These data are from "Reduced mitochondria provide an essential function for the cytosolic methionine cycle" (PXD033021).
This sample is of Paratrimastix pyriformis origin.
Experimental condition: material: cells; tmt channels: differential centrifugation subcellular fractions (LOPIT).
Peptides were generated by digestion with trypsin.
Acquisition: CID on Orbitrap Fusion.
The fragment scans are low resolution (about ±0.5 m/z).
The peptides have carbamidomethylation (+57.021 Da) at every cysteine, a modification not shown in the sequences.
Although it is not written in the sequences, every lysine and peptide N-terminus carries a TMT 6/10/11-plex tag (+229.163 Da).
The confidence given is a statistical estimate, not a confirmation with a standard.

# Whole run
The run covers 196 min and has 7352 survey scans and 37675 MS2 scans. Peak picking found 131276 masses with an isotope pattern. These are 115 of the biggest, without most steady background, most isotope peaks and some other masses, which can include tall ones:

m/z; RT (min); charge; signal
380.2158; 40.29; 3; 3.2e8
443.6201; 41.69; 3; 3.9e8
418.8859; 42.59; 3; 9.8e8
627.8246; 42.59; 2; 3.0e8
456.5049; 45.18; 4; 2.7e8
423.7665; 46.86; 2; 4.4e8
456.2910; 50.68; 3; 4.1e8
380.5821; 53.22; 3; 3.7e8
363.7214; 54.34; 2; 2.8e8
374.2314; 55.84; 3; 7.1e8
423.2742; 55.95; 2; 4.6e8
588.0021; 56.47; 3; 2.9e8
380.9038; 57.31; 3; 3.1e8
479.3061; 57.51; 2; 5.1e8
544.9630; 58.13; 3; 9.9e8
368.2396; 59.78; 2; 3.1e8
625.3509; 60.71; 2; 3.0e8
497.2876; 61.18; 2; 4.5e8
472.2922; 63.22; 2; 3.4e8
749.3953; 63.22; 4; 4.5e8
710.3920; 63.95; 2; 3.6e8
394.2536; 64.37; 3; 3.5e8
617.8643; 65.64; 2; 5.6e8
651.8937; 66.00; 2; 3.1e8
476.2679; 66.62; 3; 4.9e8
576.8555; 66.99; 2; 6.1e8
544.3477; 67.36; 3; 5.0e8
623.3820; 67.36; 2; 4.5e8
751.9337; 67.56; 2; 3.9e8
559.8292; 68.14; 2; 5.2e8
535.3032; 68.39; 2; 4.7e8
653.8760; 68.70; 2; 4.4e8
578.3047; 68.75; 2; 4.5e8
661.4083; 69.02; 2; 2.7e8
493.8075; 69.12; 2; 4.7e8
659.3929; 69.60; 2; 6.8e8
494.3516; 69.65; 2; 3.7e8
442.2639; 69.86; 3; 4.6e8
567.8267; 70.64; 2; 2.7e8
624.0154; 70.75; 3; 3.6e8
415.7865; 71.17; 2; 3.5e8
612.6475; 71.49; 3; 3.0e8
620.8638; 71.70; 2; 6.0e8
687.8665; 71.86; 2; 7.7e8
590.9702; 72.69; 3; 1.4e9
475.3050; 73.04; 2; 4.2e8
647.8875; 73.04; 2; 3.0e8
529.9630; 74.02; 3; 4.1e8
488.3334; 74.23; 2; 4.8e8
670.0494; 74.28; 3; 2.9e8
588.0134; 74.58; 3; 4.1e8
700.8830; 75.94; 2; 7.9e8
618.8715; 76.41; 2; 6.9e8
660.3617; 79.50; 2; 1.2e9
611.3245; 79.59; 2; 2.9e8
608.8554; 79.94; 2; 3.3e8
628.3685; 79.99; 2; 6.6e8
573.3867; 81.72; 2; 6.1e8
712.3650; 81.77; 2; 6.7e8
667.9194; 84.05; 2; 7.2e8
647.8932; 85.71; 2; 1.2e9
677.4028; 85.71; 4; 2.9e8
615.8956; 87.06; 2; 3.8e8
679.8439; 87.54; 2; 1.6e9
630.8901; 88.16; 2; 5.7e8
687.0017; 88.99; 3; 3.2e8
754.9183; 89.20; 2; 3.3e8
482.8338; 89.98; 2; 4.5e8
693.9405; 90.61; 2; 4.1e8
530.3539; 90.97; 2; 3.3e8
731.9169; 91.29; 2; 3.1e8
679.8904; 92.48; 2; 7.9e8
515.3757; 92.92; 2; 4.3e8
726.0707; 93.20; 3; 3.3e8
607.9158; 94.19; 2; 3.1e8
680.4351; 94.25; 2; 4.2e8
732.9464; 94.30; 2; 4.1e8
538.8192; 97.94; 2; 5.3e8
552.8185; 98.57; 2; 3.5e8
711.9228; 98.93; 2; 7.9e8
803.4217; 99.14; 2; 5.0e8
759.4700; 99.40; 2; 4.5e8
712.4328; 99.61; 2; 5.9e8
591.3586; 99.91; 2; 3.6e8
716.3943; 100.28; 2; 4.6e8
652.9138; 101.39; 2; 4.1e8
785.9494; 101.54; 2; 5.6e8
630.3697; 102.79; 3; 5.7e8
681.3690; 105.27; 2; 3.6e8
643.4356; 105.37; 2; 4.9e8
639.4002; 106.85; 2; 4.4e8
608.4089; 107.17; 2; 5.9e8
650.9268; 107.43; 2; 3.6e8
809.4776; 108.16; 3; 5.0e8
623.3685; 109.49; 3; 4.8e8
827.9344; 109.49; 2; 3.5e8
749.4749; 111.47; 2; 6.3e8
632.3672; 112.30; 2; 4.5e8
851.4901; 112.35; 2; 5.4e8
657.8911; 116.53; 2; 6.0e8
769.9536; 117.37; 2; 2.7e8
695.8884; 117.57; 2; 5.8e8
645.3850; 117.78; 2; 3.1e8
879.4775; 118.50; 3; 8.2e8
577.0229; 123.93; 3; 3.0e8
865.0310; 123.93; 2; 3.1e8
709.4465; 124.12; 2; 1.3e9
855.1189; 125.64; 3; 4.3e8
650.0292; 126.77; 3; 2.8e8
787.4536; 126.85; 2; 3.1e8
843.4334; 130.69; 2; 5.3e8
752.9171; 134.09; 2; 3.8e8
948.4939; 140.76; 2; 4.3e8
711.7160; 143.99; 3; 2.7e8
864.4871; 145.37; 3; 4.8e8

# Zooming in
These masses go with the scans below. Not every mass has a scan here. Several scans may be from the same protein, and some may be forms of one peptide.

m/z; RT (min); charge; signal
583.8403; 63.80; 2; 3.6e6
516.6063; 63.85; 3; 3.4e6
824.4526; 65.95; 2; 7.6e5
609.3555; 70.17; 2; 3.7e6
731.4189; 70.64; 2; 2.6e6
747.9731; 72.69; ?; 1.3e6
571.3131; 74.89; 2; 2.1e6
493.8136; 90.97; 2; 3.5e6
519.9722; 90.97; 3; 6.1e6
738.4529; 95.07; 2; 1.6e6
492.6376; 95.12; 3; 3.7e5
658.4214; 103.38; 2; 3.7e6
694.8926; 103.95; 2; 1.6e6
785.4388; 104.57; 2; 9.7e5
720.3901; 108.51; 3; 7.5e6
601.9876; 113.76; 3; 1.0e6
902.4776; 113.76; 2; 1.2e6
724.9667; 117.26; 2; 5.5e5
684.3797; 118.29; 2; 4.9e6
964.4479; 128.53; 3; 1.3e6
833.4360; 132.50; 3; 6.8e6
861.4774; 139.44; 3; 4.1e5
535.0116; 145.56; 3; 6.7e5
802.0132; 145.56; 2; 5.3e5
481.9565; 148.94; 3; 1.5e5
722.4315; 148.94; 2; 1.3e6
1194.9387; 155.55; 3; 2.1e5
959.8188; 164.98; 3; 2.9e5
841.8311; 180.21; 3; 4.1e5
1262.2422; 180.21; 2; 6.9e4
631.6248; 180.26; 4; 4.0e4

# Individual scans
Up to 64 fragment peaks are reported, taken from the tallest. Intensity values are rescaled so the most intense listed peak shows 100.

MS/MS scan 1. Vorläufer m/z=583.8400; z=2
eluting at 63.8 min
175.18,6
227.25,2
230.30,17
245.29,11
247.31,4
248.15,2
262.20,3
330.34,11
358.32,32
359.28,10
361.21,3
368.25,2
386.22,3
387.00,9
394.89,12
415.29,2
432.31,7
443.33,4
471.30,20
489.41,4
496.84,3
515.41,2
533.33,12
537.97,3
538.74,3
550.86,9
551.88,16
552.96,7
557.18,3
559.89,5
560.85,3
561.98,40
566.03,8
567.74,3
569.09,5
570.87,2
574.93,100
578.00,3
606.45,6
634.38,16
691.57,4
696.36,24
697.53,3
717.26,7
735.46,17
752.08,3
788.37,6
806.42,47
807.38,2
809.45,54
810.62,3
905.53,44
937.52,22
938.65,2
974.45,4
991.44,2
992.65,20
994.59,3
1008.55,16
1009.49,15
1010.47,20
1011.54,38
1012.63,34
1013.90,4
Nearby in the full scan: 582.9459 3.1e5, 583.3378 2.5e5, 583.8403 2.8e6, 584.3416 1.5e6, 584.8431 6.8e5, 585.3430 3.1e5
Explained peaks: 175.18 = y1 +R, 262.20 = y2 +S, 361.21 = y3 +V, 432.31 = y4 +A, 533.33 = y5 +T, 696.36 = y6 +Y, 809.45 = y7 +L, 358.32 = b1 +Q, 471.30 = b2 +L, 634.38 = b3 +Y, 735.46 = b4 +T, 806.42 = b5 +A, 905.53 = b6 +V, 992.65 = b7 +S, 415.29 = y4-NH3, 788.37 = b5-H2O, 330.34 = a1, 443.33 = a2, 606.45 = a3, 574.93 = prec-H2O 2+, 359.28 = b1 M+1, 697.53 = y6 M+1, 807.38 = b5 M+1, 810.62 = y7 M+1
Rank 1: QLYTAVSR (99%)

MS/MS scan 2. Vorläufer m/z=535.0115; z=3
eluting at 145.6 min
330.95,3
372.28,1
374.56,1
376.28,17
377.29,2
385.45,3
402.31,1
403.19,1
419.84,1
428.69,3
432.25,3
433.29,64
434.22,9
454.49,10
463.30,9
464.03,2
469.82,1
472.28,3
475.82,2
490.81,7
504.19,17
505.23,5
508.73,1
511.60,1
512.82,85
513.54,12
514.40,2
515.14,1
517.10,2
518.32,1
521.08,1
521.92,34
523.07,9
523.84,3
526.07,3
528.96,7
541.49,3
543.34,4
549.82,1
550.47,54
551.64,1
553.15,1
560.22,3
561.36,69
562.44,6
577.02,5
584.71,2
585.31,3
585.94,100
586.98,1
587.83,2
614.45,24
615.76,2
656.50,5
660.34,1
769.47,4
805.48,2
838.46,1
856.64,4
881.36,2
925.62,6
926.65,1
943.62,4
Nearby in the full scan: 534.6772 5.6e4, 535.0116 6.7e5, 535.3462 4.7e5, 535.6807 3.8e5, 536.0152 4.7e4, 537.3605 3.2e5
Explained peaks: 376.28 = y1 +K, 433.29 = y2 +G, 504.19 = y3 +A, 561.36 = y4 +G, 656.50 = b4, 769.47 = b5 +L, 856.64 = b6 +S, 943.62 = b7 +S, 472.28 = b7 2+, 521.92 = b8 2+ +V, 550.47 = b9 2+ +G, 585.94 = b10 2+ +A, 614.45 = b11 2+ +G, 925.62 = b7-H2O, 463.30 = b7-H2O 2+, 512.82 = b8-H2O 2+, 541.49 = b9-H2O 2+, 377.29 = y1 M+1, 434.22 = y2 M+1, 505.23 = y3 M+1, 562.44 = y4 M+1, 926.65 = b7-H2O M+1
Rank 1: ILSLLSSVGAGK (99%)

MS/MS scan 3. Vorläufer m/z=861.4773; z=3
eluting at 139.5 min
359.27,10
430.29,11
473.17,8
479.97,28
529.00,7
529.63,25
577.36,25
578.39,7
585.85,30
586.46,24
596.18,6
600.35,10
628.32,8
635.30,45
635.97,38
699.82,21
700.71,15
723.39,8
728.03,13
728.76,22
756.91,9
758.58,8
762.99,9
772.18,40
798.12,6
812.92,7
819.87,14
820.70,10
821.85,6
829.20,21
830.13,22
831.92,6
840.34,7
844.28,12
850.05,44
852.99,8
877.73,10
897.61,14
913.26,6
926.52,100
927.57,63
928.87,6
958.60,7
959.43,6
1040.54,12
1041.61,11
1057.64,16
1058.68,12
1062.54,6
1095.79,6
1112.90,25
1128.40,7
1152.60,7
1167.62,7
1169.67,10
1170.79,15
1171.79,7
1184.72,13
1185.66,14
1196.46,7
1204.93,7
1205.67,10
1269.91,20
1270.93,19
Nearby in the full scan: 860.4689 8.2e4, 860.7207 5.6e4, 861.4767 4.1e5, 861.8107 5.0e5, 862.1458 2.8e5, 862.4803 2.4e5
Explained peaks: 359.27 = y3 +LAR, 600.35 = y5 +QI, 926.52 = y9, 1040.54 = y10 +N, 1184.72 = y12 +GS, 812.92 = y16 2+, 430.29 = b2 +SL, 577.36 = b3 +F, 958.60 = b7, 1057.64 = b8 +V, 1170.79 = b9 +L, 1269.91 = b10 +V, 699.82 = b11 2+ +E, 728.76 = b12 2+ +G, 772.18 = b13 2+ +S, 829.20 = b14 2+ +N, 877.73 = b15 2+ +P, 1112.90 = b20 2+, 1204.93 = b22 2+ +LA, 1167.62 = y12-NH3, 578.39 = b3 M+1, 927.57 = y9 M+1, 1058.68 = b8 M+1, 1171.79 = b9 M+1, 1270.93 = b10 M+1
Rank 1: SLFPGQVVLVEGSNPGGDQILAR (99%)

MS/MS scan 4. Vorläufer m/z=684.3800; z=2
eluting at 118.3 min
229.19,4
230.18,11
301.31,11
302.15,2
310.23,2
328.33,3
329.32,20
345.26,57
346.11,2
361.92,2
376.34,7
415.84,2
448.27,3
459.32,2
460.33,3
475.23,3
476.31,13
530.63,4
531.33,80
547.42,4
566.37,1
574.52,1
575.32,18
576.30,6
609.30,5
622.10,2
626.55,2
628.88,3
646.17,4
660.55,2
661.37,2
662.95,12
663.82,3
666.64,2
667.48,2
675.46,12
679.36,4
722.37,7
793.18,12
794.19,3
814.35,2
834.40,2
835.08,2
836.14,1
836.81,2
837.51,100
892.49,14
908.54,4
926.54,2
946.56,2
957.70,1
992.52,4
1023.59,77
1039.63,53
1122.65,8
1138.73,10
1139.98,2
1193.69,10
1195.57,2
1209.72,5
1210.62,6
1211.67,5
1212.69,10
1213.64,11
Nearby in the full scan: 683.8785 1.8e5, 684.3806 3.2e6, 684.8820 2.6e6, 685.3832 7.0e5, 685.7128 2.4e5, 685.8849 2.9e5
Explained peaks: 345.26 = y3 +VAR, 460.33 = y4 +D, 531.33 = y5 +A, 892.49 = y8 +VFD, 1039.63 = y9 +F, 329.32 = b1 +V, 476.31 = b2 +F, 575.32 = b3 +V, 722.37 = b4 +F, 837.51 = b5 +D, 908.54 = b6 +A, 1023.59 = b7 +D, 1122.65 = b8 +V, 1193.69 = b9 +A, 229.19 = y2-NH3, 328.33 = y3-NH3, 301.31 = a1, 448.27 = a2, 547.42 = a3, 675.46 = prec-H2O 2+, 576.30 = b3 M+1
Rank 1: VFVFDADVAR (99%)

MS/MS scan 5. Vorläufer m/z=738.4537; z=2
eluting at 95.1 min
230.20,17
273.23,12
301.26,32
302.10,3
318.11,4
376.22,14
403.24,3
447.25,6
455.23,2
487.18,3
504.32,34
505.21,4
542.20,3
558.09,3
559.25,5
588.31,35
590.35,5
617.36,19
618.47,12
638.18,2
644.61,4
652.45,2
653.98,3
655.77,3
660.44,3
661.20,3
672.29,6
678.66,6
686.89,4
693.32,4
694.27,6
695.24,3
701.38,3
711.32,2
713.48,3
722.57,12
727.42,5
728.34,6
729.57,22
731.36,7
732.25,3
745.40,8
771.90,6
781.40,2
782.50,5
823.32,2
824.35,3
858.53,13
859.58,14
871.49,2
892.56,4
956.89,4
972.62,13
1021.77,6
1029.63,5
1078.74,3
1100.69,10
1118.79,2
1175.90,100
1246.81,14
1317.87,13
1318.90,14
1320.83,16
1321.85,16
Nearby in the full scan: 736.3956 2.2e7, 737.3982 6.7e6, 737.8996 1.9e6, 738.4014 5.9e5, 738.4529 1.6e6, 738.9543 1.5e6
Explained peaks: 376.22 = y1 +K, 447.25 = y2 +A, 504.32 = y3 +G, 617.36 = y4 +L, 745.40 = y5 +Q, 858.53 = y6 +L, 1021.77 = y7 +Y, 1078.74 = y8 +G, 1175.90 = y9 +P, 588.31 = y9 2+, 301.26 = b1 +A, 455.23 = b3 +PG, 731.36 = b5 +YL, 859.58 = b6 +Q, 972.62 = b7 +L, 1029.63 = b8 +G, 1100.69 = b9 +A, 713.48 = b5-H2O, 273.23 = a1, 590.35 = a4, 729.57 = prec-H2O 2+, 505.21 = y3 M+1, 732.25 = b5 M+1
Rank 1: APGYLQLGAK (99%)

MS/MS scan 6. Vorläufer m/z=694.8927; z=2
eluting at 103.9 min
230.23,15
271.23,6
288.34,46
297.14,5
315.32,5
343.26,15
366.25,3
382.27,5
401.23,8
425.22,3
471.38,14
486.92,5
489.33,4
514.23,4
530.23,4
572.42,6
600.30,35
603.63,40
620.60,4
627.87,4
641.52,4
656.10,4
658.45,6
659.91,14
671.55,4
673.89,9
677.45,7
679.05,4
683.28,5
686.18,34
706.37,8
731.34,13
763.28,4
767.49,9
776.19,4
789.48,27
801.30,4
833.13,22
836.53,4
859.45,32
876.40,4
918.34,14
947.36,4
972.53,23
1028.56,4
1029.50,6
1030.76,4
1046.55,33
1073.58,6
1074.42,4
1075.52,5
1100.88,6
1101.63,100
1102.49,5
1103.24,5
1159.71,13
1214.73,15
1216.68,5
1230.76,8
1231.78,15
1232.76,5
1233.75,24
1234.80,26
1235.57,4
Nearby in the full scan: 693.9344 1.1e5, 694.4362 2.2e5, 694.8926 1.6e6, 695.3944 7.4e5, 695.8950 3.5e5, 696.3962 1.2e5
Explained peaks: 288.34 = y2 +LR, 658.45 = y5 +QLE, 789.48 = y6 +M, 918.34 = y7 +E, 1046.55 = y8 +Q, 343.26 = b1 +L, 471.38 = b2 +Q, 600.30 = b3 +E, 731.34 = b4 +M, 859.45 = b5 +Q, 972.53 = b6 +L, 1101.63 = b7 +E, 1214.73 = b8 +L, 271.23 = y2-NH3, 1028.56 = y8-H2O, 1029.50 = y8-NH3, 315.32 = a1, 572.42 = a3, 1073.58 = a7, 686.18 = prec-H2O 2+, 1102.49 = b7 M+1
Rank 1: LQEMQLELR (99%)

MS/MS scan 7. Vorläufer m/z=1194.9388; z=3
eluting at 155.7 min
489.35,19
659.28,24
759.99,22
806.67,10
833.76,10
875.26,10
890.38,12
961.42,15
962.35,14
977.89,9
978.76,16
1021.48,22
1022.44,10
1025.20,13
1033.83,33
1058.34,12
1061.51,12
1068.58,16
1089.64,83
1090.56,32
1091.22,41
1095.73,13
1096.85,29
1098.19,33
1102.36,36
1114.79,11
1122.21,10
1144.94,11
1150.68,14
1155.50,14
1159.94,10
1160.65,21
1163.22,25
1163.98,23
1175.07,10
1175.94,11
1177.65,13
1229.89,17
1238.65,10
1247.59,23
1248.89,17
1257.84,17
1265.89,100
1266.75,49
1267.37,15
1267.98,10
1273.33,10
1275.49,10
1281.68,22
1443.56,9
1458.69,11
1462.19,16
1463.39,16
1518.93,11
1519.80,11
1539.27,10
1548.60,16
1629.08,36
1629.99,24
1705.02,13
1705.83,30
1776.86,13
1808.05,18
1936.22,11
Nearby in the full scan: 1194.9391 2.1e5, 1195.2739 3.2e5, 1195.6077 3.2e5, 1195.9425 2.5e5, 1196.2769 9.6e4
Explained peaks: 489.35 = y4, 659.28 = y6 +GI, 806.67 = y7 +F, 1021.48 = y9 +SQ, 1265.89 = y11 +PF, 1518.93 = y14 +GPV, 759.99 = y14 2+, 1808.05 = y16 +CE, 977.89 = y17 2+ +F, 833.76 = b6, 1089.64 = b8 +QQ, 1257.84 = b10 +PA, 1458.69 = b12 +NS, 1629.08 = b14 +AV, 1936.22 = b16 +FC, 1159.94 = b20 2+, 1281.68 = b22 2+ +PF, 1705.02 = b30 2+, 1229.89 = a10, 1150.68 = y10-H2O or b20-H2O 2+, 1022.44 = y9 M+1, 1090.56 = b8 M+1, 1266.75 = y11 M+1, 1519.80 = y14 M+1, 1629.99 = b14 M+1
Rank 1: LTGFNAQQPANSAVFCEGPVPFSQFGISNIR (99%)

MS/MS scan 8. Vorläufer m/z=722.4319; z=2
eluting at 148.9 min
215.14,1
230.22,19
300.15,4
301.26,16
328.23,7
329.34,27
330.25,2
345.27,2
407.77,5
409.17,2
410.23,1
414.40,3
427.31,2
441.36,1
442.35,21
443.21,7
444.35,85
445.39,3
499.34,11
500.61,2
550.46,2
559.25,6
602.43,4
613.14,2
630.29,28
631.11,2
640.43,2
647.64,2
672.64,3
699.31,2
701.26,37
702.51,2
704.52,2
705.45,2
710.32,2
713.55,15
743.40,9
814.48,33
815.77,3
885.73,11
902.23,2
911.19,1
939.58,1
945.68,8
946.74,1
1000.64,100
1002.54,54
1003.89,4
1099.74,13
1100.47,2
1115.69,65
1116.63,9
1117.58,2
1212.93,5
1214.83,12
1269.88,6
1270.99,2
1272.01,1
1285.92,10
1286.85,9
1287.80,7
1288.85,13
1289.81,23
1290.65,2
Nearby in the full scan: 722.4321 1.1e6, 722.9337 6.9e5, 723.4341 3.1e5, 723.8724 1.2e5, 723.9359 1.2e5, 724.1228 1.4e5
Explained peaks: 345.27 = y3 +LGR, 444.35 = y4 +V, 559.25 = y5 +D, 743.40 = y7 +LA, 814.48 = y8 +A, 407.77 = y8 2+, 945.68 = y9 +M, 1002.54 = y10 +G, 1115.69 = y11 +L, 329.34 = b1 +V, 442.35 = b2 +L, 499.34 = b3 +G, 701.26 = b5 +MA, 885.73 = b7 +LA, 1000.64 = b8 +D, 1099.74 = b9 +V, 1212.93 = b10 +L, 1269.88 = b11 +G, 328.23 = y3-NH3, 427.31 = y4-NH3, 301.26 = a1, 414.40 = a2, 602.43 = a4, 630.29 = y6 or b4, 713.55 = prec-H2O 2+, 443.21 = b2 M+1, 445.39 = y4 M+1, 946.74 = y9 M+1, 1116.63 = y11 M+1, 1270.99 = b11 M+1
Rank 1: VLGMALADVLGR (99%)

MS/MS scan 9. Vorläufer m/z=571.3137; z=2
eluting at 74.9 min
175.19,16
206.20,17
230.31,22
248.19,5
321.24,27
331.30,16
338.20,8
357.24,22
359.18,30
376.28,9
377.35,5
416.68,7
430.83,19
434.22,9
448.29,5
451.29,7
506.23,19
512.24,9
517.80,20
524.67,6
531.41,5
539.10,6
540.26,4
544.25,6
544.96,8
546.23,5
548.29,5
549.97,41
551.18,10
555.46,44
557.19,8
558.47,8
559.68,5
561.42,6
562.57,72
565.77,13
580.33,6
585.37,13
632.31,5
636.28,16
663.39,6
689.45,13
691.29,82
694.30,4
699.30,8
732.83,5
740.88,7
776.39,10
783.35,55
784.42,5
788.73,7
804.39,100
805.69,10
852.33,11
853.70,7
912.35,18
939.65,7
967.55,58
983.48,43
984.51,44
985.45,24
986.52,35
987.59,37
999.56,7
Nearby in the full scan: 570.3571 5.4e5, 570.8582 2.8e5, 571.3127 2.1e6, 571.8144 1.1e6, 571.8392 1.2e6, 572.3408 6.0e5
Explained peaks: 175.19 = y1 +R, 338.20 = y2 +Y, 451.29 = y3 +I, 636.28 = y5 +GQ, 783.35 = y6 +F, 359.18 = b1 +E, 506.23 = b2 +F, 691.29 = b4 +GQ, 804.39 = b5 +I, 967.55 = b6 +Y, 434.22 = y3-NH3, 546.23 = b3-NH3, 331.30 = a1, 663.39 = a4, 776.39 = a5, 562.57 = prec-H2O 2+, 784.42 = y6 M+1
Rank 1: EFGQIYR (70%)

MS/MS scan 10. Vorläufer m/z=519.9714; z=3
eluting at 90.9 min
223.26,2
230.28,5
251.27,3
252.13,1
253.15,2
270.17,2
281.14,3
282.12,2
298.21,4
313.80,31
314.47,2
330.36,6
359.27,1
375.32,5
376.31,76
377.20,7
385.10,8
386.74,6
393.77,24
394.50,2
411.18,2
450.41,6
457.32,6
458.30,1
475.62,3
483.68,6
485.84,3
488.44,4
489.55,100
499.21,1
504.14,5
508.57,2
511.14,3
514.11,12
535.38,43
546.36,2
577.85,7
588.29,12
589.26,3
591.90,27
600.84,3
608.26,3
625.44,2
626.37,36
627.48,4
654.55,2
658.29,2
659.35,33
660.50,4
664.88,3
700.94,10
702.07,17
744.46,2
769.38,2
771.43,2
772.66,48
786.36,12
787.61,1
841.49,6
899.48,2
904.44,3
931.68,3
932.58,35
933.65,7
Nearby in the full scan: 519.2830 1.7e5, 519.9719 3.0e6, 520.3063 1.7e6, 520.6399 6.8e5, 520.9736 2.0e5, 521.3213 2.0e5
Explained peaks: 376.31 = y1 +K, 489.55 = y2 +L, 626.37 = y3 +H, 313.80 = y3 2+, 786.36 = y4 +C, 393.77 = y4 2+, 899.48 = y5 +L, 450.41 = y5 2+, 485.84 = y6 2+ +A, 457.32 = b2 +LN, 588.29 = b3 +M, 659.35 = b4 +A, 330.36 = b4 2+, 772.66 = b5 +L, 386.74 = b5 2+, 932.58 = b6 +C, 535.38 = b7 2+ +H, 591.90 = b8 2+ +L, 514.11 = prec-H2O 3+, 377.20 = y1 M+1, 458.30 = b2 M+1, 589.26 = b3 M+1, 627.48 = y3 M+1, 660.50 = b4 M+1, 933.65 = b6 M+1
Rank 1: LNMALCHLK (99%)

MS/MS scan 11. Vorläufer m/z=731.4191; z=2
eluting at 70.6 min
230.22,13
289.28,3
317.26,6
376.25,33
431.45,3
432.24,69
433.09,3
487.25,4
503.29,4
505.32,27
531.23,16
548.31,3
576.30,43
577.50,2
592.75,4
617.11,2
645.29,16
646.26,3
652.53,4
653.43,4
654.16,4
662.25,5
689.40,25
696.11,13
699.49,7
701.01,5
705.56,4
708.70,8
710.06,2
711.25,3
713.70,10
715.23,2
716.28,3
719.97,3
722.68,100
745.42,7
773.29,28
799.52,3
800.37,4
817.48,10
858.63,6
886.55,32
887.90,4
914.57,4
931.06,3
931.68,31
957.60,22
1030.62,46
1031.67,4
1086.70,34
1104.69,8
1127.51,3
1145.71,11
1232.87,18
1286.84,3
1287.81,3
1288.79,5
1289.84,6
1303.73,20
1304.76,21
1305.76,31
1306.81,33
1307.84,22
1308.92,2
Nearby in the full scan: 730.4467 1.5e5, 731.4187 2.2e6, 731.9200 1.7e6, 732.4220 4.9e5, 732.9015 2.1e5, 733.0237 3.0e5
Explained peaks: 376.25 = y1 +K, 505.32 = y2 +E, 576.30 = y3 +A, 689.40 = y4 +L, 817.48 = y5 +Q, 931.68 = y6 +N, 1030.62 = y7 +V, 1145.71 = y8 +D, 317.26 = b1 +S, 432.24 = b2 +D, 531.23 = b3 +V, 645.29 = b4 +N, 773.29 = b5 +Q, 886.55 = b6 +L, 957.60 = b7 +A, 1086.70 = b8 +E, 487.25 = y2-H2O, 799.52 = y5-H2O, 800.37 = y5-NH3, 914.57 = y6-NH3, 1127.51 = y8-H2O, 289.28 = a1, 503.29 = a3, 745.42 = a5, 722.68 = prec-H2O 2+, 433.09 = b2 M+1, 577.50 = y3 M+1, 646.26 = b4 M+1, 1031.67 = y7 M+1
Rank 1: SDVNQLAEK (99%)

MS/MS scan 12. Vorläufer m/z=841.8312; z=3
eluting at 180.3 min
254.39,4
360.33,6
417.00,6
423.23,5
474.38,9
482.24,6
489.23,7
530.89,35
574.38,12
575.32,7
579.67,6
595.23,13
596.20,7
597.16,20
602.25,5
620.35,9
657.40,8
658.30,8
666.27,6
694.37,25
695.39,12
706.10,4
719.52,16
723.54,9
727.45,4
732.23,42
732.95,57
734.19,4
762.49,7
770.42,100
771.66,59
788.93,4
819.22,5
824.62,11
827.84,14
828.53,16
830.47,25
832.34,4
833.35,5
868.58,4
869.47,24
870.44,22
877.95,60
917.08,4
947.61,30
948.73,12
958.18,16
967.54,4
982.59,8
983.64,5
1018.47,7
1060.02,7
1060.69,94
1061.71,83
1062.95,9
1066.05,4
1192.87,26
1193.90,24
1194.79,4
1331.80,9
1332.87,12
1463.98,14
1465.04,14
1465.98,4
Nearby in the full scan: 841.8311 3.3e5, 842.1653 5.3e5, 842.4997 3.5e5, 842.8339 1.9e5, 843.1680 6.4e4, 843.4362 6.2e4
Explained peaks: 489.23 = y5, 770.42 = y8 +PAL, 869.47 = y9 +V, 982.59 = y10 +L, 1192.87 = y12 +PL, 597.16 = y12 2+, 1463.98 = y15 +PSS, 732.23 = y15 2+, 788.93 = y16 2+ +I, 620.35 = b4, 719.52 = b5 +V, 947.61 = b7 +LD, 474.38 = b7 2+, 1060.69 = b8 +I, 530.89 = b8 2+, 1331.80 = b11 +PSS, 827.84 = b14 2+ +PLL, 877.95 = b15 2+ +V, 1018.47 = b18 2+ +PAL, 723.54 = y15-H2O 2+, 657.40 = b11-H2O 2+, 706.10 = b12-H2O 2+, 762.49 = b13-H2O 2+, 819.22 = b14-H2O 2+, 868.58 = b15-H2O 2+, 917.08 = b16-H2O 2+, 948.73 = b7 M+1, 983.64 = y10 M+1, 1193.90 = y12 M+1, 1465.04 = y15 M+1
Rank 1: AFTAVLDIPSSPLLVPALGGLSR (99%)

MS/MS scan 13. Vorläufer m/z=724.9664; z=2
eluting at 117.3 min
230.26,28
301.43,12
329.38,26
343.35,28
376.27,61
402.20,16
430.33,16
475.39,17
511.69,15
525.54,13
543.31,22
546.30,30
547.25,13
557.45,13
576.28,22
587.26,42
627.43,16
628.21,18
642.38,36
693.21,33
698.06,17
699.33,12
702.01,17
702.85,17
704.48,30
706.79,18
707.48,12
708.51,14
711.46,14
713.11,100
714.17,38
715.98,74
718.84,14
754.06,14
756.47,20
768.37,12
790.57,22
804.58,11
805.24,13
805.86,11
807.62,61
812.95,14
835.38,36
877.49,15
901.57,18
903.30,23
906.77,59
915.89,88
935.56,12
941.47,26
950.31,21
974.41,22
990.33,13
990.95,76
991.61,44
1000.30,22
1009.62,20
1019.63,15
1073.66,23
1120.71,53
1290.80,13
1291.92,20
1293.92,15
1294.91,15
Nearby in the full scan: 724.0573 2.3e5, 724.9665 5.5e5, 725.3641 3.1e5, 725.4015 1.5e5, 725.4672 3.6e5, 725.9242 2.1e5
Explained peaks: 376.27 = y1 +K, 475.39 = y2 +V, 546.30 = y3 +A, 693.21 = y4 +F, 807.62 = y5 +N, 906.77 = y6 +V, 1019.63 = y7 +I, 1120.71 = y8 +T, 329.38 = b1 +V, 430.33 = b2 +T, 543.31 = b3 +I, 642.38 = b4 +V, 756.47 = b5 +N, 974.41 = b7 +FA, 1073.66 = b8 +V, 301.43 = a1, 402.20 = a2, 715.98 = prec-H2O 2+, 547.25 = y3 M+1
Rank 1: VTIVNFAVK (99%)

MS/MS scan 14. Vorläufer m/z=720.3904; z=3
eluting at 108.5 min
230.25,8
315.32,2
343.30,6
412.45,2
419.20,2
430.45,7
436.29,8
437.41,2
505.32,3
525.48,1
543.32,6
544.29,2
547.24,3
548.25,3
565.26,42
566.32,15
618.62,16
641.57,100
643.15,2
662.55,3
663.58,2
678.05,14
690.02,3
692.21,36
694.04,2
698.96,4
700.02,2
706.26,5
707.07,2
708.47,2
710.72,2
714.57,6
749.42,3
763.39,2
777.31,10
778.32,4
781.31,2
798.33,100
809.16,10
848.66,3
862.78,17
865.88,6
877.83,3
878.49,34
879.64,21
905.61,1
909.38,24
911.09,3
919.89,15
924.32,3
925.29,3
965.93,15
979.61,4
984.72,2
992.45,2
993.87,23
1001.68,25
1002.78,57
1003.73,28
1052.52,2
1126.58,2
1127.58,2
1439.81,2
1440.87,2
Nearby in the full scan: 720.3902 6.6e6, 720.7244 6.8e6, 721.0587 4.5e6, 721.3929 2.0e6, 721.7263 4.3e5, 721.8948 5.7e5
Explained peaks: 436.29 = y3 +NFR, 565.26 = y4 +E, 777.31 = y6 +PD, 924.32 = y7 +F, 641.57 = y8 2+ +K, 698.96 = y9 2+ +D, 809.16 = y11 2+ +YG, 909.38 = y13 2+ +SI, 343.30 = b1 +L, 430.45 = b2 +S, 543.32 = b3 +I, 878.49 = b6 +YGD, 618.62 = b7 2+ +K, 692.21 = b8 2+ +F, 798.33 = b10 2+ +PD, 862.78 = b11 2+ +E, 919.89 = b12 2+ +N, 547.24 = y4-H2O, 690.02 = y9-H2O 2+, 315.32 = a1, 714.57 = prec-H2O 3+, 437.41 = y3 M+1, 544.29 = b3 M+1, 566.32 = y4 M+1, 778.32 = y6 M+1, 879.64 = b6 M+1
Rank 1: LSIYGDKFPDENFR (99%)

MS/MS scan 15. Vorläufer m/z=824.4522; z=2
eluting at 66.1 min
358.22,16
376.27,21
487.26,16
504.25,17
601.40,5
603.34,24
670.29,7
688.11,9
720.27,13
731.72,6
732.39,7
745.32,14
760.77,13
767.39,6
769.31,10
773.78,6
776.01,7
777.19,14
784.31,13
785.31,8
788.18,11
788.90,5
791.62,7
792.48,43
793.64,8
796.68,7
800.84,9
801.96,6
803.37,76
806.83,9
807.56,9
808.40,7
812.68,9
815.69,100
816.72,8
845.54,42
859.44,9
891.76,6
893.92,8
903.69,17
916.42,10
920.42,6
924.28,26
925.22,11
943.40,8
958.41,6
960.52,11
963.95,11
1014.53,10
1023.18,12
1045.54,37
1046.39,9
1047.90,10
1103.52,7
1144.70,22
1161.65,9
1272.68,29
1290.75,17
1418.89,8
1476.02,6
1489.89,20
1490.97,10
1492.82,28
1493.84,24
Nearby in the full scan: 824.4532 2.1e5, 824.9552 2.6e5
Explained peaks: 376.27 = y1 +K, 504.25 = y2 +Q, 603.34 = y3 +V, 732.39 = y4 +E, 845.54 = y5 +L, 960.52 = y6 +D, 1161.65 = y8 +NS, 1290.75 = y9 +E, 358.22 = b1 +Q, 487.26 = b2 +E, 601.40 = b3 +N, 803.37 = b5 +SD, 916.42 = b6 +L, 1045.54 = b7 +E, 670.29 = b4-H2O, 1272.68 = b9 or y9-H2O, 815.69 = prec-H2O 2+, 1046.39 = b7 M+1
Rank 1: QENSDLEVQK (99%)

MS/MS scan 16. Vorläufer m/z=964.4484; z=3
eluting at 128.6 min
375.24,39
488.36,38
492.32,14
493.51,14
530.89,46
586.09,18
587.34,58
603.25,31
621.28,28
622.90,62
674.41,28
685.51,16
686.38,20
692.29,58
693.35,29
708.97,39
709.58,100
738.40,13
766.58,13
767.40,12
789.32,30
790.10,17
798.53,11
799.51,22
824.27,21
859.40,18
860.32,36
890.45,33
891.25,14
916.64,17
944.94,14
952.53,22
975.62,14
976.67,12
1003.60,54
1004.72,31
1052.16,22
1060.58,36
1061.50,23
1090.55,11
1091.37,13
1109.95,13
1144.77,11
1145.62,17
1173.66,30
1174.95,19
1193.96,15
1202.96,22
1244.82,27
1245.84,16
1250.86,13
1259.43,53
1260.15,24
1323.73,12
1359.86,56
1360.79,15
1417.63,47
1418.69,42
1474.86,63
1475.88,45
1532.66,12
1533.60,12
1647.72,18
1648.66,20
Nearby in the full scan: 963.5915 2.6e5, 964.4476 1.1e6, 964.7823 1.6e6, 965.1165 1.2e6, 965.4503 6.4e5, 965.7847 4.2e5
Explained peaks: 375.24 = y3 +EAR, 488.36 = y4 +L, 603.25 = y5 +D, 674.41 = y6 +A, 789.32 = y7 +D, 860.32 = y8 +A, 1090.55 = y10 +DD, 1417.63 = y13 +PDD, 709.58 = y13 2+, 1532.66 = y14 +D, 1647.72 = y15 +D, 824.27 = y15 2+, 916.64 = y17 2+ +LA, 944.94 = y18 2+ +G, 492.32 = b2 +YV, 621.28 = b3 +E, 692.29 = b4 +A, 890.45 = b6 +PT, 1003.60 = b7 +L, 1060.58 = b8 +G, 530.89 = b8 2+, 1173.66 = b9 +L, 1244.82 = b10 +A, 1359.86 = b11 +D, 1474.86 = b12 +D, 1109.95 = b19 2+, 1202.96 = b21 2+ +AD, 1259.43 = b22 2+ +L, 1323.73 = b23 2+ +E, 975.62 = y9 or a7, 1052.16 = y20 2+ or b18 2+, 693.35 = b4 M+1, 1004.72 = b7 M+1, 1061.50 = b8 M+1, 1245.84 = b10 M+1, 1360.79 = b11 M+1, 1418.69 = y13 M+1, 1475.88 = b12 M+1, 1533.60 = y14 M+1, 1648.66 = y15 M+1
Rank 1: YVEAPTLGLADDPDDDDADADLEAR (99%)

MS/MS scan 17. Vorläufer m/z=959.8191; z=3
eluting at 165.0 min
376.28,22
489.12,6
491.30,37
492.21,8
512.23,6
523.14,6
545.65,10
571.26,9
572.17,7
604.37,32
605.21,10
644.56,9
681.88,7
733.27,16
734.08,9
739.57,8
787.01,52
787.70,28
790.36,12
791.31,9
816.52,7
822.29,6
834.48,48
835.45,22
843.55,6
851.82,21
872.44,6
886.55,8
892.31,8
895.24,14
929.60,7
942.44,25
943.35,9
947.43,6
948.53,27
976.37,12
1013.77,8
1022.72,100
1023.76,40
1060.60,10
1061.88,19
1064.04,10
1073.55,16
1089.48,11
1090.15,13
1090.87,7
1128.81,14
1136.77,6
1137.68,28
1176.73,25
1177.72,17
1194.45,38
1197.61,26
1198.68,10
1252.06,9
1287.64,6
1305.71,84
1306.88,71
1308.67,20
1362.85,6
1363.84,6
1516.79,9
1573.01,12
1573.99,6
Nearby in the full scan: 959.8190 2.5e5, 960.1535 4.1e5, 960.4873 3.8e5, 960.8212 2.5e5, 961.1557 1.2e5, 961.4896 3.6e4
Explained peaks: 376.28 = y1 +K, 491.30 = y2 +D, 604.37 = y3 +L, 733.27 = y4 +E, 834.48 = y5 +T, 947.43 = y6 +I, 1176.73 = y8 +DN, 1362.85 = y9 +W, 681.88 = y9 2+, 1573.01 = y11 +PL, 787.01 = y11 2+, 895.24 = y13 2+ +SE, 790.36 = b5, 976.37 = b6 +W, 1089.48 = b7 +L, 1305.71 = b9 +SE, 1022.72 = b15 2+, 1137.68 = b17 2+ +TE, 1194.45 = b18 2+ +L, 1252.06 = b19 2+ +D, 816.52 = y5-H2O, 929.60 = y6-H2O, 1287.64 = b9-H2O, 1013.77 = b15-H2O 2+, 1064.04 = b16-H2O 2+, 1128.81 = b17-H2O 2+, 948.53 = a6, 851.82 = y12 2+ or b12 2+, 492.21 = y2 M+1, 605.21 = y3 M+1, 734.08 = y4 M+1, 835.45 = y5 M+1, 1177.72 = y8 M+1, 1306.88 = b9 M+1, 1363.84 = y9 M+1, 1573.99 = y11 M+1
Rank 1: SPCTDWLSEPLWDNITELDK (99%)

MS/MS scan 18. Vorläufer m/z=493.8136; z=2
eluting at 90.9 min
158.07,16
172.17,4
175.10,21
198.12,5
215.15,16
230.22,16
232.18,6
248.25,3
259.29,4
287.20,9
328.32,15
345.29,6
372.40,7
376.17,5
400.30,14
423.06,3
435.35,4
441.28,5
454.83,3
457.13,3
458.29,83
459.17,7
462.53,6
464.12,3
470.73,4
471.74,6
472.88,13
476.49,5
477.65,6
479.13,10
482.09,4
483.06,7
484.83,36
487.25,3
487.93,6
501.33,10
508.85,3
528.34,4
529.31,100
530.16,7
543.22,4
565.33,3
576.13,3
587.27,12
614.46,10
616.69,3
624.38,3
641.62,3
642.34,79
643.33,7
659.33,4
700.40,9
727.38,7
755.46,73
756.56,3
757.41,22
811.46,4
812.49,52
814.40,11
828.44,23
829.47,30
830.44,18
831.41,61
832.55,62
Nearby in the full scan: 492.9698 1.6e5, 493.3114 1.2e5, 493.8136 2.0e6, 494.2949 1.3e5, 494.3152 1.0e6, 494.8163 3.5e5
Explained peaks: 175.10 = y1 +R, 232.18 = y2 +G, 345.29 = y3 +L, 458.29 = y4 +L, 587.27 = y5 +E, 700.40 = y6 +L, 287.20 = b1 +G, 400.30 = b2 +L, 529.31 = b3 +E, 642.34 = b4 +L, 755.46 = b5 +L, 812.49 = b6 +G, 158.07 = y1-NH3, 215.15 = y2-NH3, 441.28 = y4-NH3, 624.38 = b4-H2O, 501.33 = a3, 484.83 = prec-H2O 2+, 459.17 = y4 M+1, 530.16 = b3 M+1, 643.33 = b4 M+1, 756.56 = b5 M+1
Rank 1: GLELLGR (95%)

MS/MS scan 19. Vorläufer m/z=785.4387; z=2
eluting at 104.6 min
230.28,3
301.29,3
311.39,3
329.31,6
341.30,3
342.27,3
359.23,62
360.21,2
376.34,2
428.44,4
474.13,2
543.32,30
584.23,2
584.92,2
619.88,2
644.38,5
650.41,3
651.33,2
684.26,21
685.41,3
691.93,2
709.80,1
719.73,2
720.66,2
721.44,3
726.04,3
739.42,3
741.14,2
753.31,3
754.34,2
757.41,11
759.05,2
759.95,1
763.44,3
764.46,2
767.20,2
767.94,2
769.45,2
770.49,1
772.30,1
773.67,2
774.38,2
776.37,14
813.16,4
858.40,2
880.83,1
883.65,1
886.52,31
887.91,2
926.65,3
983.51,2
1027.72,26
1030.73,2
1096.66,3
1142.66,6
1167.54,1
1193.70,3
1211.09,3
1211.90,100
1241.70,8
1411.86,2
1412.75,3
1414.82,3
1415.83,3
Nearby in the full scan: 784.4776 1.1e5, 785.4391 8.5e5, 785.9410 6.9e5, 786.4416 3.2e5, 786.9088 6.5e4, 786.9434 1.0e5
Explained peaks: 359.23 = y3 +PSR, 684.26 = y6 +PLD, 926.65 = y8 +IE, 1027.72 = y9 +T, 1142.66 = y10 +D, 1241.70 = y11 +V, 329.31 = b1 +V, 428.44 = b2 +V, 543.32 = b3 +D, 644.38 = b4 +T, 757.41 = b5 +I, 886.52 = b6 +E, 1096.66 = b8 +PL, 1211.90 = b9 +D, 341.30 = y3-H2O, 342.27 = y3-NH3, 739.42 = b5-H2O, 1193.70 = b9-H2O, 301.29 = a1, 776.37 = prec-H2O 2+, 360.21 = y3 M+1, 685.41 = y6 M+1
Rank 1: VVDTIEPLDPSR (99%)

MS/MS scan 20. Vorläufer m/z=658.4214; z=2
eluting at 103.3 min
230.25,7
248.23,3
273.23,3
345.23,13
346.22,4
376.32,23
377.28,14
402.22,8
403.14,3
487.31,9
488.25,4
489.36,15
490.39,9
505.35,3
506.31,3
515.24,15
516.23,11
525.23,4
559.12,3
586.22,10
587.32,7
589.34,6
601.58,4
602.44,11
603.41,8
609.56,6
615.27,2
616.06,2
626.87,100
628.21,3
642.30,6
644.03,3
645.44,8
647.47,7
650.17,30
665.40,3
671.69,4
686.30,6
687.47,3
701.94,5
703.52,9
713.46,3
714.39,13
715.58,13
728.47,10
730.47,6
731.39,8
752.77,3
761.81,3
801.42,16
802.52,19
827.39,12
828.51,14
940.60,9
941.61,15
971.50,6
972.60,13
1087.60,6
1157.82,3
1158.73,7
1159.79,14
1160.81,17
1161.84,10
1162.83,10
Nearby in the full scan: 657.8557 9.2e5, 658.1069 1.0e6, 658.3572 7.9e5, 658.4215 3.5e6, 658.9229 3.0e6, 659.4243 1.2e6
Explained peaks: 376.32 = y1 +K, 489.36 = y2 +I, 602.44 = y3 +L, 730.47 = y4 +Q, 801.42 = y5 +A, 971.50 = y7 +GI, 345.23 = b1 +D, 402.22 = b2 +G, 515.24 = b3 +I, 586.22 = b4 +A, 714.39 = b5 +Q, 827.39 = b6 +L, 940.60 = b7 +I, 713.46 = y4-NH3, 487.31 = a3
Rank 1: DGIAQLIK (99%)

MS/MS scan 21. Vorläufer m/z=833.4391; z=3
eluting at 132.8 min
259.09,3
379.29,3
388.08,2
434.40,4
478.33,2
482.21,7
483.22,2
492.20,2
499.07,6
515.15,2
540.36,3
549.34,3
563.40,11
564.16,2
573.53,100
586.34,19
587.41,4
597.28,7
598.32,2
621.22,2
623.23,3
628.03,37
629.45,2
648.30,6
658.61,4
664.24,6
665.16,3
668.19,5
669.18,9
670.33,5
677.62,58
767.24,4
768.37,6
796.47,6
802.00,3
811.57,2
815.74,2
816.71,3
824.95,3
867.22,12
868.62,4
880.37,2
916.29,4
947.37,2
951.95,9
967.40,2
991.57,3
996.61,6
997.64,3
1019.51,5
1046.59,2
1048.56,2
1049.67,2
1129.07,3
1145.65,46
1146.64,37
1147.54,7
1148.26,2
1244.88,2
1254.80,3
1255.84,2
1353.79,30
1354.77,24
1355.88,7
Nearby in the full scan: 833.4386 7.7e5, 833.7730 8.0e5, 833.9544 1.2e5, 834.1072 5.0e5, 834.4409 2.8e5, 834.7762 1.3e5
Explained peaks: 482.21 = y5, 597.28 = y6 +D, 767.24 = y8 +VA, 880.37 = y9 +L, 1048.56 = y11 +PA, 1145.65 = y12 +P, 573.53 = y12 2+, 586.34 = b4, 796.47 = b6 +PL, 996.61 = b8 +AE, 563.40 = b9 2+ +E, 628.03 = b10 2+ +E, 1353.79 = b11 +V, 677.62 = b11 2+, 951.95 = b17 2+, 483.22 = y5 M+1, 587.41 = b4 M+1, 598.32 = y6 M+1, 997.64 = b8 M+1, 1049.67 = y11 M+1, 1146.64 = y12 M+1, 1354.77 = b11 M+1
Rank 1: DVAAPLAEEEVPPALVADPAASH (99%)

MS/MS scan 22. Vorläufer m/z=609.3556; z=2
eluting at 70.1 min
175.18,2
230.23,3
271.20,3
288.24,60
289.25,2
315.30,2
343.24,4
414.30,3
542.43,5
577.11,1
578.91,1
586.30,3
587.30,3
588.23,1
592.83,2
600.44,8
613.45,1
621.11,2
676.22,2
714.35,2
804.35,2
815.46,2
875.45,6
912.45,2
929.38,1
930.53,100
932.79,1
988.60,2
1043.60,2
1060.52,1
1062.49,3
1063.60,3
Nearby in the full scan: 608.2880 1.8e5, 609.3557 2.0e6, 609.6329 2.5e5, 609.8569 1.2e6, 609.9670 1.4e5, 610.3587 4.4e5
Explained peaks: 288.24 = y2 +LR, 676.22 = y6, 875.45 = y8 +AQ, 343.24 = b1 +L, 414.30 = b2 +A, 542.43 = b3 +Q, 714.35 = b5 +AT, 815.46 = b6 +T, 930.53 = b7 +D, 1043.60 = b8 +L, 271.20 = y2-NH3, 587.30 = y5-H2O, 912.45 = b7-H2O, 315.30 = a1, 600.44 = prec-H2O 2+
Rank 1: LAQATTDLR (99%)

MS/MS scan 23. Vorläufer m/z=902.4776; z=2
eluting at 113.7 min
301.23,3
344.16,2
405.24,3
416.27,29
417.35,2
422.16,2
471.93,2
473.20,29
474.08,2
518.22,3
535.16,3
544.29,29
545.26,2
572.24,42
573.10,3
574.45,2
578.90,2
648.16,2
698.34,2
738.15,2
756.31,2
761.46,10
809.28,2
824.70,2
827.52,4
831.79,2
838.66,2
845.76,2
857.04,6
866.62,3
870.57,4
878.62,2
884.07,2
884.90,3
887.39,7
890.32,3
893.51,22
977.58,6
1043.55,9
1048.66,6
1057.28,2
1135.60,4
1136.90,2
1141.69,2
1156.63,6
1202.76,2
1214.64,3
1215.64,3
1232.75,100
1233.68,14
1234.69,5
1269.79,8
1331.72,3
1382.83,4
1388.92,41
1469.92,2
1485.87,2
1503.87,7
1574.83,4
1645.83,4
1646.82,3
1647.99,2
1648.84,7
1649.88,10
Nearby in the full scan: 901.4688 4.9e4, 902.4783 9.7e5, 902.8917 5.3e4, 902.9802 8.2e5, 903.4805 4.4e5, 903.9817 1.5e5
Explained peaks: 761.46 = y6, 977.58 = y8 +SE, 1048.66 = y9 +A, 1135.60 = y10 +S, 1232.75 = y11 +P, 1331.72 = y12 +V, 1388.92 = y13 +G, 1503.87 = y14 +D, 301.23 = b1 +A, 416.27 = b2 +D, 473.20 = b3 +G, 572.24 = b4 +V, 827.52 = b7 +PSA, 1043.55 = b9 +SE, 1156.63 = b10 +L, 1269.79 = b11 +L, 1382.83 = b12 +L, 1469.92 = b13 +S, 405.24 = y3-NH3, 518.22 = y4-NH3, 1214.64 = y11-H2O, 544.29 = a4, 893.51 = prec-H2O 2+, 417.35 = b2 M+1, 474.08 = b3 M+1, 573.10 = b4 M+1, 1233.68 = y11 M+1
Rank 1: ADGVPSASELLLSCR (99%)

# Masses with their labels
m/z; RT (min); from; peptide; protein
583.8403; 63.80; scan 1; QLYTAVSR; Lupus brain antigen (A0ABQ8UKL9)
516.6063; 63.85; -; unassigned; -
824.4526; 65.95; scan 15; QENSDLEVQK; Dynein-1-beta heavy chain (A0ABQ8UCW4)
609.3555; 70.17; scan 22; LAQATTDLR; Lupus brain antigen (A0ABQ8UKL9)
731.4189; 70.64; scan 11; SDVNQLAEK; Prefoldin subunit 2 (A0ABQ8UT66)
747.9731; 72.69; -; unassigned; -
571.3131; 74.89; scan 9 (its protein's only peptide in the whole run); EFGQIYR (uncertain); Vps52 (A0ABQ8UE80), if the peptide is right (rests on one peptide)
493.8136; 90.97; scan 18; GLELLGR; Lupus brain antigen (A0ABQ8UKL9)
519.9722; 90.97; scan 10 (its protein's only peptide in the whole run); LNMALCHLK; peptidylprolyl isomerase (A0ABQ8UNC5) (rests on one peptide)
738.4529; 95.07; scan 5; APGYLQLGAK; Lupus brain antigen (A0ABQ8UKL9)
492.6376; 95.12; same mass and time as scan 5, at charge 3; APGYLQLGAK; Lupus brain antigen (A0ABQ8UKL9)
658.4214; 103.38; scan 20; DGIAQLIK; Prefoldin subunit 2 (A0ABQ8UT66)
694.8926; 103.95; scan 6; LQEMQLELR; Lupus brain antigen (A0ABQ8UKL9)
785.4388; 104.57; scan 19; VVDTIEPLDPSR; Prefoldin subunit 2 (A0ABQ8UT66)
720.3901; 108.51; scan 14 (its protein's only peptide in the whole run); LSIYGDKFPDENFR; Peptidyl-prolyl cis-trans isomerase (A0ABQ8UCK2) (rests on one peptide)
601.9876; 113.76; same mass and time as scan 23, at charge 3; ADGVPSASELLLSCR; Lupus brain antigen (A0ABQ8UKL9)
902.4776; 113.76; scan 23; ADGVPSASELLLSCR; Lupus brain antigen (A0ABQ8UKL9)
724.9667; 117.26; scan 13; VTIVNFAVK; Dynein-1-beta heavy chain (A0ABQ8UCW4)
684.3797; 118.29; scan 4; VFVFDADVAR; Lupus brain antigen (A0ABQ8UKL9)
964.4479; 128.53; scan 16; YVEAPTLGLADDPDDDDADADLEAR; Lupus brain antigen (A0ABQ8UKL9)
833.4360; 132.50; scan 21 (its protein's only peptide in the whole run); DVAAPLAEEEVPPALVADPAASH; Uncharacterized protein (A0ABQ8V105) (rests on one peptide)
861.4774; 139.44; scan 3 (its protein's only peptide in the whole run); SLFPGQVVLVEGSNPGGDQILAR; DNA polymerase alpha subunit B (A0ABQ8UTE1) (rests on one peptide)
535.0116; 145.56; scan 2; ILSLLSSVGAGK; Dynein-1-beta heavy chain (A0ABQ8UCW4)
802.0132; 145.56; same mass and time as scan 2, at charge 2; ILSLLSSVGAGK; Dynein-1-beta heavy chain (A0ABQ8UCW4)
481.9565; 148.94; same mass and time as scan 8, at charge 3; VLGMALADVLGR; Lupus brain antigen (A0ABQ8UKL9)
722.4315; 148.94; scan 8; VLGMALADVLGR; Lupus brain antigen (A0ABQ8UKL9)
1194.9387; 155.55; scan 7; LTGFNAQQPANSAVFCEGPVPFSQFGISNIR; Lupus brain antigen (A0ABQ8UKL9)
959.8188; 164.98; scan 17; SPCTDWLSEPLWDNITELDK; Dynein-1-beta heavy chain (A0ABQ8UCW4)
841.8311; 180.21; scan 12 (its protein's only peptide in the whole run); AFTAVLDIPSSPLLVPALGGLSR; Nucleolar complex-associated protein 3 (A0ABQ8UT17) (rests on one peptide)
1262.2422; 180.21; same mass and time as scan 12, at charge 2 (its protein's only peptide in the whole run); AFTAVLDIPSSPLLVPALGGLSR; Nucleolar complex-associated protein 3 (A0ABQ8UT17) (rests on one peptide)
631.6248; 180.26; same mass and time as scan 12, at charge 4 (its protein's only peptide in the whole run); AFTAVLDIPSSPLLVPALGGLSR; Nucleolar complex-associated protein 3 (A0ABQ8UT17) (rests on one peptide)

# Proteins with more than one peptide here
- Scans 1, 4, 5, 6, 7, 8, 16, 18, 22 and 23: 10 peptides of Lupus brain antigen (PAPYR_5021, A0ABQ8UKL9). These scans cover residues 181-211, 810-834, 937-946, 1443-1450, 1455-1464, 1504-1510, 2427-2435, 2591-2602, 2737-2751 and 2824-2832 of its 2858 residues.
- Scans 2, 13, 15 and 17: 4 peptides of Dynein-1-beta heavy chain (PAPYR_7517, A0ABQ8UCW4). These scans cover residues 98-106, 121-130, 151-162 and 327-346 of its 1044 residues.
- Scans 11, 19 and 20: 3 peptides of Prefoldin subunit 2 (PAPYR_923, A0ABQ8UT66). These scans cover residues 15-23, 37-48 and 75-82 of its 126 residues.